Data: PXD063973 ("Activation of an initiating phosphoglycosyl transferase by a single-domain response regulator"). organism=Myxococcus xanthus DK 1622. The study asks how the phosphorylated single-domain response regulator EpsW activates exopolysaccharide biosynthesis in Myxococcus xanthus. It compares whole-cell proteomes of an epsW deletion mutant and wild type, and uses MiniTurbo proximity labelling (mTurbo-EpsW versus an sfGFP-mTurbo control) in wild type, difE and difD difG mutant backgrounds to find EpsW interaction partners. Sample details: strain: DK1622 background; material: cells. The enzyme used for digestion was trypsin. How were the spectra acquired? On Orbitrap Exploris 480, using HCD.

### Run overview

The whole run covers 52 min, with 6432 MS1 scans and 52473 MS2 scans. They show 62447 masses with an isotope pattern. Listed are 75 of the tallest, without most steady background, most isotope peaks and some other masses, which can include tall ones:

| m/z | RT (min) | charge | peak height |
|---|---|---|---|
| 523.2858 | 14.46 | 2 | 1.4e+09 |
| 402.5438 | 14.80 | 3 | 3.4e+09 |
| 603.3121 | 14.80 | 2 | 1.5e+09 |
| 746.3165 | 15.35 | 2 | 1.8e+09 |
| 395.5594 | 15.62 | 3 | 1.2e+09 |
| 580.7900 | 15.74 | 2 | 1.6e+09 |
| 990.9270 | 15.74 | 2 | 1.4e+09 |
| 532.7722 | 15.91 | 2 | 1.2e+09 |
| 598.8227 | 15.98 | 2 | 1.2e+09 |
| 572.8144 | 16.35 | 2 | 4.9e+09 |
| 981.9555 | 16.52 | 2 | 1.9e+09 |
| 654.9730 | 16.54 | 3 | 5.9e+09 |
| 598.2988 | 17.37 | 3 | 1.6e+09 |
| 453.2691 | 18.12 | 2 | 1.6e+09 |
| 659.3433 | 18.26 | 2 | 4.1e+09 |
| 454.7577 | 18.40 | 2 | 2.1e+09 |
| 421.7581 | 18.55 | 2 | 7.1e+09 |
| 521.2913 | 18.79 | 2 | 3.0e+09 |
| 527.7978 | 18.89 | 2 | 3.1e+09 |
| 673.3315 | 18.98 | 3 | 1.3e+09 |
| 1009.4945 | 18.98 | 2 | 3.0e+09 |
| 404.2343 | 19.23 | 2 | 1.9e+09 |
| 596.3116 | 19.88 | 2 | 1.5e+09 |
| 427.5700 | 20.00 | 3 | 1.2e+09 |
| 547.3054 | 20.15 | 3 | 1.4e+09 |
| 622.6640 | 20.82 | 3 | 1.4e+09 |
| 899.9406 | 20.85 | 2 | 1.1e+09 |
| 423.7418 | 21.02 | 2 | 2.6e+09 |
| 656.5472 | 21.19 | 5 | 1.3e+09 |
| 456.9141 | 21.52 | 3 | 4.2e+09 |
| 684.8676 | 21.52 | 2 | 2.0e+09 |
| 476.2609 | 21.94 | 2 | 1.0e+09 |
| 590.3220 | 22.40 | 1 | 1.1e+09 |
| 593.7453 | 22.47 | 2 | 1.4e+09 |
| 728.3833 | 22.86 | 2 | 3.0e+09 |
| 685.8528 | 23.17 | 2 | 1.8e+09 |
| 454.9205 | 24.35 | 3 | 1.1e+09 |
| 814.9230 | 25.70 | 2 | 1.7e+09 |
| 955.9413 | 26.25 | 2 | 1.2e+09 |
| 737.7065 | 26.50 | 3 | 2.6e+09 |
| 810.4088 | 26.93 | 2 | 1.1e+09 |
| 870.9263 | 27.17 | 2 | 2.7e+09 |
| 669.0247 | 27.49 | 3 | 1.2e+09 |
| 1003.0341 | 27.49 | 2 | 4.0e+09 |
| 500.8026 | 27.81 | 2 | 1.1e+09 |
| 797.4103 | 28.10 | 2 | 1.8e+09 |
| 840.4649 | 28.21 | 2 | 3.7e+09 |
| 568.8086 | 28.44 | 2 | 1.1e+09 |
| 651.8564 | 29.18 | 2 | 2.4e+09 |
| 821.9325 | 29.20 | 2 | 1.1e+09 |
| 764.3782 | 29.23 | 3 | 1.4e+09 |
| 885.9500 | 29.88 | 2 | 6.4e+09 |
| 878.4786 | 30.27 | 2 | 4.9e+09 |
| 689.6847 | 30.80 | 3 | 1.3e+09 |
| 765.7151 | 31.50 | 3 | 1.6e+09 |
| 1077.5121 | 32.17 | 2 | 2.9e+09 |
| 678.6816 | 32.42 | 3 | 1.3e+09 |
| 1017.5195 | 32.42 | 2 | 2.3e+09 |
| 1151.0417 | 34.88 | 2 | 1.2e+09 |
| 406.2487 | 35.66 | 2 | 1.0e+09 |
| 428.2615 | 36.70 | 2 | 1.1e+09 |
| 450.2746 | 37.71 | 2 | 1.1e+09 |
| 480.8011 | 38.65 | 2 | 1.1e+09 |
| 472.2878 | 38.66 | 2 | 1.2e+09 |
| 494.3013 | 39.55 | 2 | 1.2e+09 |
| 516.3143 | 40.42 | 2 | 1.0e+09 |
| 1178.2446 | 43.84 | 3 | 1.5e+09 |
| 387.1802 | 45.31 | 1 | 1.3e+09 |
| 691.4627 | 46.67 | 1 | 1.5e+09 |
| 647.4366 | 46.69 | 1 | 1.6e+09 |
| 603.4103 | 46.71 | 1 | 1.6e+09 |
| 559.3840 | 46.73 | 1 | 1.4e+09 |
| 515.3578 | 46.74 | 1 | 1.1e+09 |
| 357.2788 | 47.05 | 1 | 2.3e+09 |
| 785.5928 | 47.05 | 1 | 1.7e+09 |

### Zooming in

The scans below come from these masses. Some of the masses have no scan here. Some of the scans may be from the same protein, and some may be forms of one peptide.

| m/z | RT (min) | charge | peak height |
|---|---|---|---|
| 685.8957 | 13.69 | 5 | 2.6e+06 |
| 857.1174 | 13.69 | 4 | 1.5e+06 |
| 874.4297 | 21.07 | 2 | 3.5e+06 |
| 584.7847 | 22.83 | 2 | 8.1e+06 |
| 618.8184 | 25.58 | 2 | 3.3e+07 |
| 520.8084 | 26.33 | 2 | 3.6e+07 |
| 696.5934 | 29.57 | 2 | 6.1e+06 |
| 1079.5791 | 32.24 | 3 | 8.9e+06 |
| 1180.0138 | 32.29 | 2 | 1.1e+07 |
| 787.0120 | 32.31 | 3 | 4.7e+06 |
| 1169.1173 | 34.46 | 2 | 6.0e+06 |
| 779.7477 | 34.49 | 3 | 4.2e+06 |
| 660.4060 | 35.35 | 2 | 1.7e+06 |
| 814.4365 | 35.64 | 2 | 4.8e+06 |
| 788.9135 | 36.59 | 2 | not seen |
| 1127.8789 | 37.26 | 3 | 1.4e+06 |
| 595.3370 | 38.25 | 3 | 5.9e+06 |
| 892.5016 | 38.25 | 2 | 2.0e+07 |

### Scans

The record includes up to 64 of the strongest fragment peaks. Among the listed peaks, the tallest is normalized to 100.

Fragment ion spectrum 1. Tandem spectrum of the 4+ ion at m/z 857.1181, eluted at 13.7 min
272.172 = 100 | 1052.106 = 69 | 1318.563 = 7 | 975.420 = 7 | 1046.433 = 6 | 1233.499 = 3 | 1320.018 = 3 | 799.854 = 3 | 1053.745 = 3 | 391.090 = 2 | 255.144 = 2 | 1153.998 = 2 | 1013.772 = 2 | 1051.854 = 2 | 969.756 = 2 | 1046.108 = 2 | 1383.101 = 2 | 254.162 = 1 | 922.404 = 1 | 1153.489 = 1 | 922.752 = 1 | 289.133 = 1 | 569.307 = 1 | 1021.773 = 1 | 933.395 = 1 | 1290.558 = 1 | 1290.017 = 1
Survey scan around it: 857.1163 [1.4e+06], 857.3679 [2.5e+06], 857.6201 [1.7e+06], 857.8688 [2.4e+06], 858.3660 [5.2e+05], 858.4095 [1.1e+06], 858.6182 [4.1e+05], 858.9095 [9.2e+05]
Candidates:
1) DDC(cam)KGLC(cam)SQC(cam)GANRNEVAC(cam)TC(cam)ETRPVDPR, 0.60
Protein: Ribosomal protein L32p (MXAN_4774, Q1D337), if the peptide is right
Fragment annotation:
272.17,y2
969.76,y25^3+
391.09,b3
1013.77,b26^3+
1052.11,b27^3+
254.16,y2-18
255.14,y2-17
289.13,internal C(cam)K

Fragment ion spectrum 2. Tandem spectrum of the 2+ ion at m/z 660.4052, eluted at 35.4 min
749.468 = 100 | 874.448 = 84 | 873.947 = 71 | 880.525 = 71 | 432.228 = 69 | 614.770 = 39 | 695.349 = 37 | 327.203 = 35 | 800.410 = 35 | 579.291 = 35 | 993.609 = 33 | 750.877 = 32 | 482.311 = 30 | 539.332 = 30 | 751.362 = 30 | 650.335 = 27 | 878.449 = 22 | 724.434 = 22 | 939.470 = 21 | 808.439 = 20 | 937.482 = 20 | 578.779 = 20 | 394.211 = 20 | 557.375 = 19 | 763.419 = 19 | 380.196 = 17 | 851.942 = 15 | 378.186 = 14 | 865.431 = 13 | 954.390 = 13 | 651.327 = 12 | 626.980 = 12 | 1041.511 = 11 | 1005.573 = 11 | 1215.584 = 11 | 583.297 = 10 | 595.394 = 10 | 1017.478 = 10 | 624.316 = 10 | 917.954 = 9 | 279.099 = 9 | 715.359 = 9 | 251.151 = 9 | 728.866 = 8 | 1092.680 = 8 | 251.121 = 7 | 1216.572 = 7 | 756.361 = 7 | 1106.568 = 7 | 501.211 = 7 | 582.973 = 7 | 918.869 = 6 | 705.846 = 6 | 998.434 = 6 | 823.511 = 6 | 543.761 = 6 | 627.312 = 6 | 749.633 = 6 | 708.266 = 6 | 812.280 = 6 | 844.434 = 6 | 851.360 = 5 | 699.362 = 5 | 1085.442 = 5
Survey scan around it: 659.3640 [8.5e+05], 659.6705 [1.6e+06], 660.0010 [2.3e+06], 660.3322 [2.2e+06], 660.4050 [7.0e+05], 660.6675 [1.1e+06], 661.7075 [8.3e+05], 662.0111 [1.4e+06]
Candidates:
1) LNVIGVELPPLR, 0.99
Protein: Sigma-54 dependent DNA-binding response regulator (MXAN_0937, Q1DDS5)
Fragment annotation:
482.31,y4
595.39,y5
724.43,y6
823.51,y7
880.53,y8
993.61,y9
1092.68,y10
327.20,b3

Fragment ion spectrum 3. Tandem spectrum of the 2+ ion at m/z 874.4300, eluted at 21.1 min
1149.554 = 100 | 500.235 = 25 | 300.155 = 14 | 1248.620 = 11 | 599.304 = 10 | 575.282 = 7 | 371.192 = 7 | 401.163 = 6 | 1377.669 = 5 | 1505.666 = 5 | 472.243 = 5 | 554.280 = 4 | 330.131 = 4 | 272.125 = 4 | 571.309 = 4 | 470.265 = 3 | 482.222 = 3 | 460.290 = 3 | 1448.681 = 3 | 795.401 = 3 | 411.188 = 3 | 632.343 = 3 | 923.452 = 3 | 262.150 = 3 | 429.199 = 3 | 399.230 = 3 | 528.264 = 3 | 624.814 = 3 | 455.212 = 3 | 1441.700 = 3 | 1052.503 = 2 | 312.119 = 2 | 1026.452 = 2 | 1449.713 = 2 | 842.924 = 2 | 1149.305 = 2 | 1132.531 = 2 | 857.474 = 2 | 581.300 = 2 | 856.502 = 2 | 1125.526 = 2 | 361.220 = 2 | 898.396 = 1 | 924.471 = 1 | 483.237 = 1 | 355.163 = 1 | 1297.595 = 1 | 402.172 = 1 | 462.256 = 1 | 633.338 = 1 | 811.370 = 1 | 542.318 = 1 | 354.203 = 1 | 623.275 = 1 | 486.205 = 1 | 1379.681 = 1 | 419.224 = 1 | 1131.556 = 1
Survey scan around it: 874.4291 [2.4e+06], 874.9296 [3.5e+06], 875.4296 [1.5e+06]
Candidates:
1) VAEAEVPEQYGDVVSR, 0.99
Protein: Exodeoxyribonuclease 7 small subunit (xseB, Q1D3G1)
Fragment annotation:
262.15,y2
361.22,y3
460.29,y4
632.34,y6
795.40,y7
923.45,y8
1052.50,y9
1149.55,y10
575.28,y10^2+
1248.62,y11
624.81,y11^2+
1377.67,y12
300.16,b3
371.19,b4
500.24,b5
599.30,b6
1131.56,y10-18
1132.53,y10-17
482.22,b5-18
581.30,b6-18
472.24,a5
571.31,a6
272.13,internal AEA
312.12,internal EAE-18
330.13,internal EAE
355.16,internal PEQ
429.20,internal EAEV
455.21,internal EVPE

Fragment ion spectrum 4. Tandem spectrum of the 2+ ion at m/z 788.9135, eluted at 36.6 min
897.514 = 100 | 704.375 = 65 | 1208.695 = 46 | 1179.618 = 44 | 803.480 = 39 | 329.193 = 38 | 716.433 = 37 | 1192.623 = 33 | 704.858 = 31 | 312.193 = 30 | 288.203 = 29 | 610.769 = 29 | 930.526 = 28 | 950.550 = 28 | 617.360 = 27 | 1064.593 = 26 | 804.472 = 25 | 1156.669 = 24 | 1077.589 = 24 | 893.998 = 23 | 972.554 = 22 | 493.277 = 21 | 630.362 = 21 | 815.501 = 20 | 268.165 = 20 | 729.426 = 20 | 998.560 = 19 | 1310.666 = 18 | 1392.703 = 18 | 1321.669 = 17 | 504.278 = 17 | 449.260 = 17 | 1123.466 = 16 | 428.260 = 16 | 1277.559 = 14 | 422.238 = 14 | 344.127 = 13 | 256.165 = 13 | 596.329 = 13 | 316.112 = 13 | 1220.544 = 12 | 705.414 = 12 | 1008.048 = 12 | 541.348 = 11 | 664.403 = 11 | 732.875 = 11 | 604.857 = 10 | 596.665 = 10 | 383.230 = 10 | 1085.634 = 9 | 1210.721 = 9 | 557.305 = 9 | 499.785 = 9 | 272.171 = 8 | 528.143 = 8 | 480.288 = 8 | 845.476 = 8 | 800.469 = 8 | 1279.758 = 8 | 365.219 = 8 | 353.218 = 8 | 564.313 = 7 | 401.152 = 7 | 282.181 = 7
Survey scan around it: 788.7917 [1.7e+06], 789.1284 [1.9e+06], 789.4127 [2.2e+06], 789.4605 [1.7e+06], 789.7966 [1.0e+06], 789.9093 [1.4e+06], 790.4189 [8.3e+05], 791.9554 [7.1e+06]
Candidates:
1) LAAEDFDVVLTDLR, 0.99
Protein: Sigma-54 dependent DNA-binding response regulator (MXAN_0937, Q1DDS5)
Fragment annotation:
288.20,y2
504.28,y4
617.36,y5
716.43,y6
815.50,y7
930.53,y8
1077.59,y9
1192.62,y10
1321.67,y11
1392.70,y12
256.17,b3
316.11,internal AED
Likely co-fragmented peptide: GPPAVAPLTPAIAPLTPAVGSTPLR, charge 3, m/z 788.79; its peaks: b5 422.24, b6 493.28, y6 630.36, y7 729.43, y8 800.47, y9 897.51, b11 972.55, y10 998.56, b12 1085.63, b13 1156.67, y12 1208.70

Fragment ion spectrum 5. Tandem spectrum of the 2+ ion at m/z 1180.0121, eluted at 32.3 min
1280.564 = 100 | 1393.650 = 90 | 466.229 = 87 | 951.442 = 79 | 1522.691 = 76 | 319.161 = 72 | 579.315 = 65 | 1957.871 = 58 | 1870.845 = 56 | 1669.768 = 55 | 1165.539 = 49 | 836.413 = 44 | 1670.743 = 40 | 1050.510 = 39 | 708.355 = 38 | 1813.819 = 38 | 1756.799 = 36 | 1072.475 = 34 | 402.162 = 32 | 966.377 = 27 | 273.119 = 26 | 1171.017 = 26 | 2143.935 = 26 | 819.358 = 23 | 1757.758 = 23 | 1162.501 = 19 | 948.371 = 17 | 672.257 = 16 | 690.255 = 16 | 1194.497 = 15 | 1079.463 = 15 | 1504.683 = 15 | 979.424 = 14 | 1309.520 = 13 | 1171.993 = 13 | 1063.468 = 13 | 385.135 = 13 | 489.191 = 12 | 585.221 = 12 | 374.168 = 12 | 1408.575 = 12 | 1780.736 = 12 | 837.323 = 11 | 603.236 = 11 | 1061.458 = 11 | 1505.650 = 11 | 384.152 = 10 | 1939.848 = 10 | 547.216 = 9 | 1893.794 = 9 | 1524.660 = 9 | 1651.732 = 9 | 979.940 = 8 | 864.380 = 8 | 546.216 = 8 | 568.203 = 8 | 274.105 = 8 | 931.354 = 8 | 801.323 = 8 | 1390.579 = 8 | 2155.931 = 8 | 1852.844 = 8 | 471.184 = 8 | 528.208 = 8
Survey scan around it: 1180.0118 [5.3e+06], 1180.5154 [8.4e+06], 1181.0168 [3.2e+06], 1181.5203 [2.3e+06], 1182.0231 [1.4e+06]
Candidates:
1) SQGESGGSFELDDVDQELFDGK, 0.99
Protein: Ribosomal protein L32p (MXAN_4774, Q1D337)
Fragment annotation:
319.16,y3
466.23,y4
579.32,y5
708.36,y6
836.41,y7
951.44,y8
1050.51,y9
1165.54,y10
1280.56,y11
1393.65,y12
1522.69,y13
1669.77,y14
1756.80,y15
1813.82,y16
1870.85,y17
1957.87,y18
979.42,y18^2+
2143.94,y20
1072.48,y20^2+
273.12,b3
402.16,b4
489.19,b5
546.22,b6
603.24,b7
966.38,b10
1079.46,b11
1194.50,b12
1309.52,b13
1408.58,b14
1780.74,b17
1893.79,b18
1504.68,y13-18
1505.65,y13-17
1651.73,y14-18
1852.84,y17-18
1939.85,y18-18
1063.47,y20-18^2+
384.15,b4-18
385.14,b4-17
471.18,b5-18
528.21,b6-18
585.22,b7-18
672.26,b8-18
948.37,b10-18
1061.46,b11-18
1390.58,b14-18
374.17,a4
1171.02,p-18^2+
274.11,internal GES

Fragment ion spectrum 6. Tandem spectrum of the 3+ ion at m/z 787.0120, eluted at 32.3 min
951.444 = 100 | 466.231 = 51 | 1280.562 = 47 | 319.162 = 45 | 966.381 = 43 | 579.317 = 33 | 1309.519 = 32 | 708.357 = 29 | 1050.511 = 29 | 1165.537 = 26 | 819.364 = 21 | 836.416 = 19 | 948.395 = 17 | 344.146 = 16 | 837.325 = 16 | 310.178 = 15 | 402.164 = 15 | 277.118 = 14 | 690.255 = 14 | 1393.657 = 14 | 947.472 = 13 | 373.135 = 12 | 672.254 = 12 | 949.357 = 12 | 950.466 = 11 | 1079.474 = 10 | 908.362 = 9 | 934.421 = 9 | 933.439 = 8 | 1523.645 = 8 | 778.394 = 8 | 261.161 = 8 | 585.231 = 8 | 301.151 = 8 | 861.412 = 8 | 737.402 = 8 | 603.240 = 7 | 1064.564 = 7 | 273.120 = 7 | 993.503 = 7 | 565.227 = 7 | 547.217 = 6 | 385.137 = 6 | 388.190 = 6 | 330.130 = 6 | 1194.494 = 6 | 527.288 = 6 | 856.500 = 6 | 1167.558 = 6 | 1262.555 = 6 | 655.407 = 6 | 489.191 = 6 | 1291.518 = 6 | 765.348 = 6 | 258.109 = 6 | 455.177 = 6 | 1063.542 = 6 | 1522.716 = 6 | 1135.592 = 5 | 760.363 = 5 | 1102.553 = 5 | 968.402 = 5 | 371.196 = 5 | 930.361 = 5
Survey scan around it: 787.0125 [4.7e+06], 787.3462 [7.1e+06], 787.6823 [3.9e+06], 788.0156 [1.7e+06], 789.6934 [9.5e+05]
The same neutral mass as scan 5, in a different charge state and at about the same time. The peaks in common include scan 5's y5, y6, y7, y8, y9, y10, y11 and y12.
Candidates:
1) SQGESGGSFELDDVDQELFDGK, 0.99
Protein: Ribosomal protein L32p (MXAN_4774, Q1D337)
Fragment annotation:
319.16,y3
466.23,y4
579.32,y5
708.36,y6
836.42,y7
951.44,y8
1050.51,y9
1165.54,y10
1280.56,y11
1393.66,y12
273.12,b3
402.16,b4
489.19,b5
603.24,b7
966.38,b10
1079.47,b11
1194.49,b12
1309.52,b13
301.15,y3-18
933.44,y8-18
934.42,y8-17
1262.56,y11-18
385.14,b4-17
585.23,b7-18
672.25,b8-18
949.36,b10-17
1291.52,b13-18
258.11,internal QE
261.16,internal LF
277.12,internal FE
330.13,internal DDV
344.15,internal LDD
371.20,internal QEL
373.14,internal DQE

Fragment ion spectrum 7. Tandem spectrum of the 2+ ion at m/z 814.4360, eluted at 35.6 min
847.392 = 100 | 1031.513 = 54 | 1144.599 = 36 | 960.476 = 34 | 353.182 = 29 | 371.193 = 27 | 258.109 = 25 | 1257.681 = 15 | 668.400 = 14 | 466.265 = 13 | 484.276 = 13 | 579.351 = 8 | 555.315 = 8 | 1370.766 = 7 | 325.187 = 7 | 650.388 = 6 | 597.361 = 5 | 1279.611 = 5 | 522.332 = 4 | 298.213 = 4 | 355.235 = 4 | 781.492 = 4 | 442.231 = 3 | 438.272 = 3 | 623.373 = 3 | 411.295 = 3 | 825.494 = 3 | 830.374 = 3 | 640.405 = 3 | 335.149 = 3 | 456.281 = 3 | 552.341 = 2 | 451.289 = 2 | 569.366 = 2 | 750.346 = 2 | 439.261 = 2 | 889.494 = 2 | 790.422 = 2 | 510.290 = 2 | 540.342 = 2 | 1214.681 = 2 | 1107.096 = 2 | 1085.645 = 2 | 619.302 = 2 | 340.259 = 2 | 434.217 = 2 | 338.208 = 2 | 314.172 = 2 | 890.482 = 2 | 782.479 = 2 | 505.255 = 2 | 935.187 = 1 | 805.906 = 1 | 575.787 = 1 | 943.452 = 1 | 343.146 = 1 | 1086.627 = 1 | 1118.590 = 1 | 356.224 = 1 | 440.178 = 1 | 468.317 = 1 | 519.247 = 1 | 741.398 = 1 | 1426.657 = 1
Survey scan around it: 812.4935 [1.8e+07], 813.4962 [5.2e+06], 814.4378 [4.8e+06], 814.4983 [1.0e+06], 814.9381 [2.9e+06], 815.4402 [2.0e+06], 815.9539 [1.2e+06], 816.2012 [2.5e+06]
Candidates:
1) EQLLLALPMNAVC(cam)R, 0.99
Protein: Ribosomal protein L32p (MXAN_4774, Q1D337)
Fragment annotation:
335.15,y2
434.22,y3
505.26,y4
619.30,y5
750.35,y6
847.39,y7
960.48,y8
1031.51,y9
1144.60,y10
1257.68,y11
1370.77,y12
258.11,b2
371.19,b3
484.28,b4
597.36,b5
668.40,b6
943.45,y8-17
741.40,y13-17^2+
353.18,b3-18
466.27,b4-18
579.35,b5-18
650.39,b6-18
456.28,a4
569.37,a5
640.41,a6
298.21,internal LLA
340.26,internal LLL
343.15,internal PMN
355.24,internal QLL
411.30,internal LLLA
468.32,internal QLLL

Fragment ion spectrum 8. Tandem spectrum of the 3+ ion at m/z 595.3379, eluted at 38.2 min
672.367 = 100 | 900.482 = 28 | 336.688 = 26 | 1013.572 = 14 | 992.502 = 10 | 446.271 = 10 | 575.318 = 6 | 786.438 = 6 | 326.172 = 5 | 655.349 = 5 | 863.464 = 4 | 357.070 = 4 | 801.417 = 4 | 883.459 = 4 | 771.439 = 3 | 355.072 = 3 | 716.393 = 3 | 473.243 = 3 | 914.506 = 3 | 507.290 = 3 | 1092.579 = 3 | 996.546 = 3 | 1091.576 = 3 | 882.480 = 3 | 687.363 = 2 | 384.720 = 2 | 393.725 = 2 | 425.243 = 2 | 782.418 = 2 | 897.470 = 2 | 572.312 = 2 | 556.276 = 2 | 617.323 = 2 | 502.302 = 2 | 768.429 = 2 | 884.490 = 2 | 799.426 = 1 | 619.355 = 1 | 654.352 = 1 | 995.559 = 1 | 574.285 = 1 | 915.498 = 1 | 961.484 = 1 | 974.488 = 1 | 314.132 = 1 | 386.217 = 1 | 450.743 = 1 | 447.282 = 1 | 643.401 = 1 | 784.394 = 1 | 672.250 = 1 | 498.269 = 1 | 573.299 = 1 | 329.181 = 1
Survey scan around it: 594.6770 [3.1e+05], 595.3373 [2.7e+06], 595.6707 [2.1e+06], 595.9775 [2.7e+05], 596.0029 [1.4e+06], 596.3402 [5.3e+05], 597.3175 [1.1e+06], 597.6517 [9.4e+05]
Candidates:
1) VPVEFTLNLVPESLAR, 0.98
Protein: Ribosomal protein L32p (MXAN_4774, Q1D337)
Fragment annotation:
446.27,y4
575.32,y5
672.37,y6
336.69,y6^2+
771.44,y7
386.22,y7^2+
425.24,b4
572.31,b5
786.44,b7
900.48,b8
1013.57,b9
654.35,y6-18
655.35,b6-18
768.43,b7-18
882.48,b8-18
883.46,b8-17
995.56,b9-18
996.55,b9-17
314.13,internal PES
326.17,internal PVE
329.18,internal TLN
473.24,internal PVEF
574.29,internal PVEFT

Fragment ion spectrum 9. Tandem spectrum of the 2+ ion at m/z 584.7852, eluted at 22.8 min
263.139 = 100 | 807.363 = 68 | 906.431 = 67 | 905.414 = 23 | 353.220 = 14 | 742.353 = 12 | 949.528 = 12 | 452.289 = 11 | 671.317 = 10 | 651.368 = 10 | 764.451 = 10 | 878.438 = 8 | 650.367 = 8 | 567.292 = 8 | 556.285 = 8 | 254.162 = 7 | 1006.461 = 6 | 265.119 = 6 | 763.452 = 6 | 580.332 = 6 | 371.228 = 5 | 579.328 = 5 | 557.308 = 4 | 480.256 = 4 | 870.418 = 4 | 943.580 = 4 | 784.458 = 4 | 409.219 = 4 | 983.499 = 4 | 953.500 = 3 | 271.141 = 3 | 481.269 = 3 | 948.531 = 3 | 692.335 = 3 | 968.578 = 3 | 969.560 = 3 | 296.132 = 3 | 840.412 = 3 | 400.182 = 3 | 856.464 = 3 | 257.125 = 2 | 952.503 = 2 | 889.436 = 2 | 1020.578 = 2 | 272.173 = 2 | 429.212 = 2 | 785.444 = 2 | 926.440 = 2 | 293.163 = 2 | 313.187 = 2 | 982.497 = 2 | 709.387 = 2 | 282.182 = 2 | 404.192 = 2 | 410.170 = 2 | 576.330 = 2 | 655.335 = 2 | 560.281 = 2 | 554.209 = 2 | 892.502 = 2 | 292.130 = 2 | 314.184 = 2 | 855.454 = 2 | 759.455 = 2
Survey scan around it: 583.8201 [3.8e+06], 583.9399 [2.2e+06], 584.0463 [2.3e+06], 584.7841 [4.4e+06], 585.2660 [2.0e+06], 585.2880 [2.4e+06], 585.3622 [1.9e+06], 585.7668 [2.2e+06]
Candidates:
1) RPPPEDDVPF, 0.45
Protein: Exodeoxyribonuclease 7 small subunit (xseB, Q1D3G1), if the peptide is right
Fragment annotation:
263.14,y2
254.16,b2
692.34,b6
807.36,b7
906.43,b8
560.28,b5-17
878.44,a8
554.21,internal PPEDD

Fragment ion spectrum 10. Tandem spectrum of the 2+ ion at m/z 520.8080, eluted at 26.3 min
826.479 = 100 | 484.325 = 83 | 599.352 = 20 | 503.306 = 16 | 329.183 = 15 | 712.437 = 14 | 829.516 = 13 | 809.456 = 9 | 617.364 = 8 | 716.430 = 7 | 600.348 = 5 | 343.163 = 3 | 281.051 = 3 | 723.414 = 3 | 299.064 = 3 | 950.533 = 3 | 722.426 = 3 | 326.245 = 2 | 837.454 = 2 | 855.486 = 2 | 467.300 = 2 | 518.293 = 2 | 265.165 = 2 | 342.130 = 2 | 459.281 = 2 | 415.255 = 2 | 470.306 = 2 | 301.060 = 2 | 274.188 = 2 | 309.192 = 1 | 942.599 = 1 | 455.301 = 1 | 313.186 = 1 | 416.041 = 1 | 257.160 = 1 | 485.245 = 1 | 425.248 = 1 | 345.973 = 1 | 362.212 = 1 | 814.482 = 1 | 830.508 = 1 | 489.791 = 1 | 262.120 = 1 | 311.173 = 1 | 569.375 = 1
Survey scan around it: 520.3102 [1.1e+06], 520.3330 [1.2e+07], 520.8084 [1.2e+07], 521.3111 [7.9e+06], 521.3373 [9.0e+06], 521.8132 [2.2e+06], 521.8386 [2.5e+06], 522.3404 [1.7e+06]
Candidates:
1) TINLDPIVR, 0.99
Protein: Ribosomal protein L32p (MXAN_4774, Q1D337)
Fragment annotation:
274.19,y2
484.33,y4
599.35,y5
712.44,y6
826.48,y7
329.18,b3
257.16,y2-17
467.30,y4-17
809.46,y7-17
311.17,b3-18
343.16,internal NLD
Likely co-fragmented peptide: VLLVVNVASK, charge 2, m/z 521.34; its peaks: b3 326.25, y5 518.29, y6 617.36, y7 716.43, y8 829.52, y9 942.60

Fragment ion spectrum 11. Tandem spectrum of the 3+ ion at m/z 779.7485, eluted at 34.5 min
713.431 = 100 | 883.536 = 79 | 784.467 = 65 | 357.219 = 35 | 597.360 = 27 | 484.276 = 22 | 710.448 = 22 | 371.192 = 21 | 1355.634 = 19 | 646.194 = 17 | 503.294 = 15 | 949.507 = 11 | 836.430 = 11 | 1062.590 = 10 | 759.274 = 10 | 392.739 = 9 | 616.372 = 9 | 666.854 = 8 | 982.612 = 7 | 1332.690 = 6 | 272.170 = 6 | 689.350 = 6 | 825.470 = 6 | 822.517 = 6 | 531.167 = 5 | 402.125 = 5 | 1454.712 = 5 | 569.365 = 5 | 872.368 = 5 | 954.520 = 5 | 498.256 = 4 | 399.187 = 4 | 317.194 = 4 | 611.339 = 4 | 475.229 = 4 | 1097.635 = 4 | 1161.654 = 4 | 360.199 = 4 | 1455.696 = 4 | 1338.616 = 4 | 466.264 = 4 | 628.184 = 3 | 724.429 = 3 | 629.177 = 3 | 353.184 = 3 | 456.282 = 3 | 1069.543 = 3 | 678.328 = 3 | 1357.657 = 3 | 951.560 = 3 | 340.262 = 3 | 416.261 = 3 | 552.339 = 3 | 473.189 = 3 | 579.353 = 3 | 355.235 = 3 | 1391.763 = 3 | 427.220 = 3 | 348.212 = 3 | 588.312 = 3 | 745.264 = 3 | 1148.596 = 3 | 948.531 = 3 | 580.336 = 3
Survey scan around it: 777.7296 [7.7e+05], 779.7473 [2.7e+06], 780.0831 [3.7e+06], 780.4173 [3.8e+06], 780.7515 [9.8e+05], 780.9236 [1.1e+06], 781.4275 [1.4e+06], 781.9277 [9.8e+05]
Candidates:
1) IEQLLLDEDGNDVVAPLSVAAR, 0.99
Protein: Exodeoxyribonuclease 7 small subunit (xseB, Q1D3G1)
Fragment annotation:
317.19,y3
416.26,y4
503.29,y5
616.37,y6
713.43,y7
357.22,y7^2+
784.47,y8
392.74,y8^2+
883.54,y9
982.61,y10
1097.64,y11
371.19,b3
484.28,b4
597.36,b5
710.45,b6
825.47,b7
954.52,b8
1069.54,b9
1355.63,b12
1454.71,b13
348.21,y7-18^2+
353.18,b3-18
466.26,b4-18
579.35,b5-18
580.34,b5-17
1338.62,b12-17
456.28,a4
569.37,a5
340.26,internal LLL
355.24,internal QLL
402.13,internal DGND
473.19,internal LDED

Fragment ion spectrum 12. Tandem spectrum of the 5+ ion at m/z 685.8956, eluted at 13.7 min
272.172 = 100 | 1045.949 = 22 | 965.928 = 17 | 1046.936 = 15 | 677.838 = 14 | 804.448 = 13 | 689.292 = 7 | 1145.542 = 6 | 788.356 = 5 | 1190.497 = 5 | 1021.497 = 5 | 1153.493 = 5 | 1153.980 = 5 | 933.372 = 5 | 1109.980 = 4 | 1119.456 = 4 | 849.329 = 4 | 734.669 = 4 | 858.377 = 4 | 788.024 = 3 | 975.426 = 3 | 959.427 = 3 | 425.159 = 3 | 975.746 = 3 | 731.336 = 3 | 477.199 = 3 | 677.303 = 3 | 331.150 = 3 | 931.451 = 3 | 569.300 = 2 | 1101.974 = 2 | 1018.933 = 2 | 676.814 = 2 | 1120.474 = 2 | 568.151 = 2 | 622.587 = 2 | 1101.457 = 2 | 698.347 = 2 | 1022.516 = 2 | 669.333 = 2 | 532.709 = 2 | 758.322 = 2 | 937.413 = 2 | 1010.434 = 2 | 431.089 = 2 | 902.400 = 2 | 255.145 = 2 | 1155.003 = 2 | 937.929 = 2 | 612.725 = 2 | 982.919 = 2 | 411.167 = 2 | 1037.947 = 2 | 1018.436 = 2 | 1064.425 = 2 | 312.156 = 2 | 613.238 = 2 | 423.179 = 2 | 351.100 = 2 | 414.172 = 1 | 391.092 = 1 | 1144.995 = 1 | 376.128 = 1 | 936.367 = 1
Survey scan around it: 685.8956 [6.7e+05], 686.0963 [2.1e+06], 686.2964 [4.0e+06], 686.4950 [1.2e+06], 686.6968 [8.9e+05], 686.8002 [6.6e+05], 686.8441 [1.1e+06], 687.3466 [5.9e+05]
Candidates:
1) DDC(cam)KGLC(cam)SQC(cam)GANRNEVAC(cam)TC(cam)ETRPVDPR, 0.90
Protein: Ribosomal protein L32p (MXAN_4774, Q1D337)
Fragment annotation:
272.17,y2
731.34,y12^2+
902.40,y15^2+
734.67,y19^3+
788.02,y20^3+
391.09,b3
689.29,b6
849.33,b7
425.16,b7^2+
936.37,b8
1064.43,b9
532.71,b9^2+
612.73,b10^2+
933.37,b16^2+
622.59,b16^3+
982.92,b17^2+
1018.44,b18^2+
255.15,y2-17
312.16,internal PVD
376.13,internal C(cam)SQ
788.36,y20^3+ isotope
1018.93,b18^2+ isotope

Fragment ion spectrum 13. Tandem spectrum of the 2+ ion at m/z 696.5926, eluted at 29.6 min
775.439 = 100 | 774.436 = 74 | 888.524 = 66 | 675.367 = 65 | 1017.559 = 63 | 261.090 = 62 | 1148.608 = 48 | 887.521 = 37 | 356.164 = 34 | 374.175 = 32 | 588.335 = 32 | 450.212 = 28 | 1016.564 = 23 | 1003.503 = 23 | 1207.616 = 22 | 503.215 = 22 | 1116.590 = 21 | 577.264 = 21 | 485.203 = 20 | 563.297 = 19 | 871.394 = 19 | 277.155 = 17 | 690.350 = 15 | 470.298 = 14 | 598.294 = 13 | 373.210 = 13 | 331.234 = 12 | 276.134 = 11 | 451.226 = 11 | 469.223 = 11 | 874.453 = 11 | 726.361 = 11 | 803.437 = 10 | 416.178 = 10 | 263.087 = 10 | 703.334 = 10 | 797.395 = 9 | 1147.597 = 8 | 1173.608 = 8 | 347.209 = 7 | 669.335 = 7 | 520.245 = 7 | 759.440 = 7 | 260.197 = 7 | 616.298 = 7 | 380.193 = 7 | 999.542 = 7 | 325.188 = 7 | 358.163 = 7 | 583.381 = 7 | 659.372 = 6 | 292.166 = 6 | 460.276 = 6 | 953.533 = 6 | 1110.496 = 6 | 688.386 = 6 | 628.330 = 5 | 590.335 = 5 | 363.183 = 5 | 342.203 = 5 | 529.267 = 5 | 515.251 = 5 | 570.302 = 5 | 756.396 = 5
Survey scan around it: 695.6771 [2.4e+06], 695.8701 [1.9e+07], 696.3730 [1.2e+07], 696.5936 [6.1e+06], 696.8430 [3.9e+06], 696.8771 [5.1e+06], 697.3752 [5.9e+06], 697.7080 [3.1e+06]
Candidates: not identified
A peptide near this m/z would explain some peaks: ELMEIVSGAEALK, charge 2, m/z 695.37; its peaks: y2 260.20, y3 331.23, b3 374.18, y4 460.28, b4 503.22, y6 588.34, b5 616.30, y7 675.37, y8 774.44, y9 887.52, y10 1016.56, y11 1147.60

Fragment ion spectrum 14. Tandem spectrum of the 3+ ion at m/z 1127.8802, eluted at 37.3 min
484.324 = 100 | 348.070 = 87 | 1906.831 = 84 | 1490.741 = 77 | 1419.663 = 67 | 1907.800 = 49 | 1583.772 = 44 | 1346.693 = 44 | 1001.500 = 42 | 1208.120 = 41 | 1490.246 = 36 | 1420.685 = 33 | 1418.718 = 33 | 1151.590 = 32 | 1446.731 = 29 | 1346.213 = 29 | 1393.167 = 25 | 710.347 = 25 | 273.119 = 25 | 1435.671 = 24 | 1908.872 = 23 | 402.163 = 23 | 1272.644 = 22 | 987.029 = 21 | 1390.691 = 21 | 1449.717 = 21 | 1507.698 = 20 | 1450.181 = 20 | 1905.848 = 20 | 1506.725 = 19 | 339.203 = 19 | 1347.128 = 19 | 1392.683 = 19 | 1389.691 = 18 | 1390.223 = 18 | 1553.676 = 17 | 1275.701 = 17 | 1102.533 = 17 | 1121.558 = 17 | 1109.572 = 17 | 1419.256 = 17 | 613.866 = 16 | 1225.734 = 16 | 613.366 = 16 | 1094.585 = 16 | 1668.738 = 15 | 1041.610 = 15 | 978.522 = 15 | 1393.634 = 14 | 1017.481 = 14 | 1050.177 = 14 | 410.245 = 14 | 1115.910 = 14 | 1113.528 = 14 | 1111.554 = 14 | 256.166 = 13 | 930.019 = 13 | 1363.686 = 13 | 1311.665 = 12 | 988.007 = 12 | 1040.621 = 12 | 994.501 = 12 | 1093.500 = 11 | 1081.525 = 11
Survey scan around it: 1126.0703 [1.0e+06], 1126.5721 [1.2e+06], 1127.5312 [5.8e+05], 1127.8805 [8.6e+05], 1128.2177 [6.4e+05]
Candidates:
1) SQGESGGSFELDDVDQELFDGKTINLDPIVR at M+1, 0.90
Protein: Ribosomal protein L32p (MXAN_4774, Q1D337)
Fragment annotation:
484.32,y4
1040.62,y9
1225.73,y11
613.37,y11^2+
987.03,y17^2+
1151.59,y20^2+
1208.12,y21^2+
1272.64,y22^2+
1389.69,y24^2+
1446.73,y26^2+
1490.25,y27^2+
273.12,b3
402.16,b4
978.52,y17-17^2+
1121.56,p-18^3+
613.87,y11^2+ isotope
1490.74,y27^2+ isotope

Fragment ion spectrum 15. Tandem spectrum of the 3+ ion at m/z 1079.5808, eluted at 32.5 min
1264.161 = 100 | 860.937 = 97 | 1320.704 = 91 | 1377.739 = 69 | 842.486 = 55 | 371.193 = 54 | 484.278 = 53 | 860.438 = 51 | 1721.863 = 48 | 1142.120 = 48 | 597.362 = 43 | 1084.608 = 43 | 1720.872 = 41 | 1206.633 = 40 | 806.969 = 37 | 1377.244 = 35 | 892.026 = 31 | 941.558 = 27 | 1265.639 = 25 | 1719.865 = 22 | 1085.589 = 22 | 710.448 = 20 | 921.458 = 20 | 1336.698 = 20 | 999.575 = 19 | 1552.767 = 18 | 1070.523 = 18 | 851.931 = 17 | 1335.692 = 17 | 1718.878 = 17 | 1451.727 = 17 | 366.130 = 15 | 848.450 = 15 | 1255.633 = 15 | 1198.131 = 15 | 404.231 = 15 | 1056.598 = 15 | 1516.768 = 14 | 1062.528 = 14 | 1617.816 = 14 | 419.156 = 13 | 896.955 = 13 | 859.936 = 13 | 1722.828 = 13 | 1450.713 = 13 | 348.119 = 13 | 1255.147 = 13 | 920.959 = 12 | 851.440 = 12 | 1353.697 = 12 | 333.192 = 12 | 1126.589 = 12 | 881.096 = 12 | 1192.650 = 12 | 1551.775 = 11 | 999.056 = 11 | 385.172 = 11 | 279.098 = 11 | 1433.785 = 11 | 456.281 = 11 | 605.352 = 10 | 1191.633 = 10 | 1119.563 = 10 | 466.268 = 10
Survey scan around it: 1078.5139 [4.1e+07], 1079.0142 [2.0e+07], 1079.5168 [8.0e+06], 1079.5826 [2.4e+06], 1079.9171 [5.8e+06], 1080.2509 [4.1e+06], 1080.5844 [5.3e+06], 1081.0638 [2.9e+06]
Against scan 11, the neutral mass is about 899.50 Da heavier. The peaks in common include that scan's b3, b4, b5 and b6. Moved by the same mass, divided by the ion's charge: scan 11's y7^2+ to 806.97 (y17^2+ here), y8^2+ to 842.49 (y18^2+ here).
Candidates:
1) IEQLLLDEDGNDVVAPLSVAARPAAPAPAAPR, 0.90
Protein: Exodeoxyribonuclease 7 small subunit (xseB, Q1D3G1)
Fragment annotation:
806.97,y17^2+
842.49,y18^2+
892.03,y19^2+
941.56,y20^2+
999.06,y21^2+
1084.61,y23^2+
1142.12,y24^2+
1206.63,y25^2+
1264.16,y26^2+
1320.70,y27^2+
1377.24,y28^2+
1433.79,y29^2+
371.19,b3
484.28,b4
597.36,b5
710.45,b6
1721.86,b16
1198.13,y25-17^2+
1255.15,y26-18^2+
1255.63,y26-17^2+
466.27,b4-18
456.28,a4
1377.74,y28^2+ isotope

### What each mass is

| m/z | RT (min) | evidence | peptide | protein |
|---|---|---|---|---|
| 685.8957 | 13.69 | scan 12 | DDC(cam)KGLC(cam)SQC(cam)GANRNEVAC(cam)TC(cam)ETRPVDPR | Ribosomal protein L32p (Q1D337) |
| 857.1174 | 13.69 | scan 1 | DDC(cam)KGLC(cam)SQC(cam)GANRNEVAC(cam)TC(cam)ETRPVDPR (uncertain) | Ribosomal protein L32p (Q1D337), if the peptide is right |
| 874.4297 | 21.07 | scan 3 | VAEAEVPEQYGDVVSR | xseB |
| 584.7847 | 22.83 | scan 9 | RPPPEDDVPF (only a guess) | xseB, if the peptide is right |
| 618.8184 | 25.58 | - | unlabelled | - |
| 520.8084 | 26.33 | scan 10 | TINLDPIVR | Ribosomal protein L32p (Q1D337) |
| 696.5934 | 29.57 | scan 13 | unlabelled | - |
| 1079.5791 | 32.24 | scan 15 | IEQLLLDEDGNDVVAPLSVAARPAAPAPAAPR | xseB |
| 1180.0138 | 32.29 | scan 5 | SQGESGGSFELDDVDQELFDGK | Ribosomal protein L32p (Q1D337) |
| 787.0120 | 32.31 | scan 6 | SQGESGGSFELDDVDQELFDGK | Ribosomal protein L32p (Q1D337) |
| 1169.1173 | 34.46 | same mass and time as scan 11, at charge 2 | IEQLLLDEDGNDVVAPLSVAAR | xseB |
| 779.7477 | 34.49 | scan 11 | IEQLLLDEDGNDVVAPLSVAAR | xseB |
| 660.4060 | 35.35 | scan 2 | LNVIGVELPPLR | Sigma-54 dependent DNA-binding response regulator (Q1DDS5) |
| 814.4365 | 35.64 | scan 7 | EQLLLALPMNAVC(cam)R | Ribosomal protein L32p (Q1D337) |
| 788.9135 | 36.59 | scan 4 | LAAEDFDVVLTDLR | Sigma-54 dependent DNA-binding response regulator (Q1DDS5) |
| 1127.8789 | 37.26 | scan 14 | SQGESGGSFELDDVDQELFDGKTINLDPIVR at M+1 | Ribosomal protein L32p (Q1D337) |
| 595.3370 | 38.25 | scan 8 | VPVEFTLNLVPESLAR | Ribosomal protein L32p (Q1D337) |
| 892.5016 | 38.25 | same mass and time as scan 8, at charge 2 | VPVEFTLNLVPESLAR | Ribosomal protein L32p (Q1D337) |

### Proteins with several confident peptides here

- Scans 2 and 4: 2 peptides of Sigma-54 dependent DNA-binding response regulator (MXAN_0937, Q1DDS5). These scans cover residues 42-55 and 304-315 of its 455 residues.
- Scans 3, 11 and 15: 3 peptides of Exodeoxyribonuclease 7 small subunit (xseB, Q1D3G1). These scans cover residues 15-30 and 73-104 of its 118 residues. Scan 9 may belong here too.
- Scans 5, 6, 7, 8, 10, 12 and 14: 6 peptides of Ribosomal protein L32p (MXAN_4774, Q1D337). These scans cover residues 83-98 and 116-189 of its 200 residues. Scan 1 may belong here too.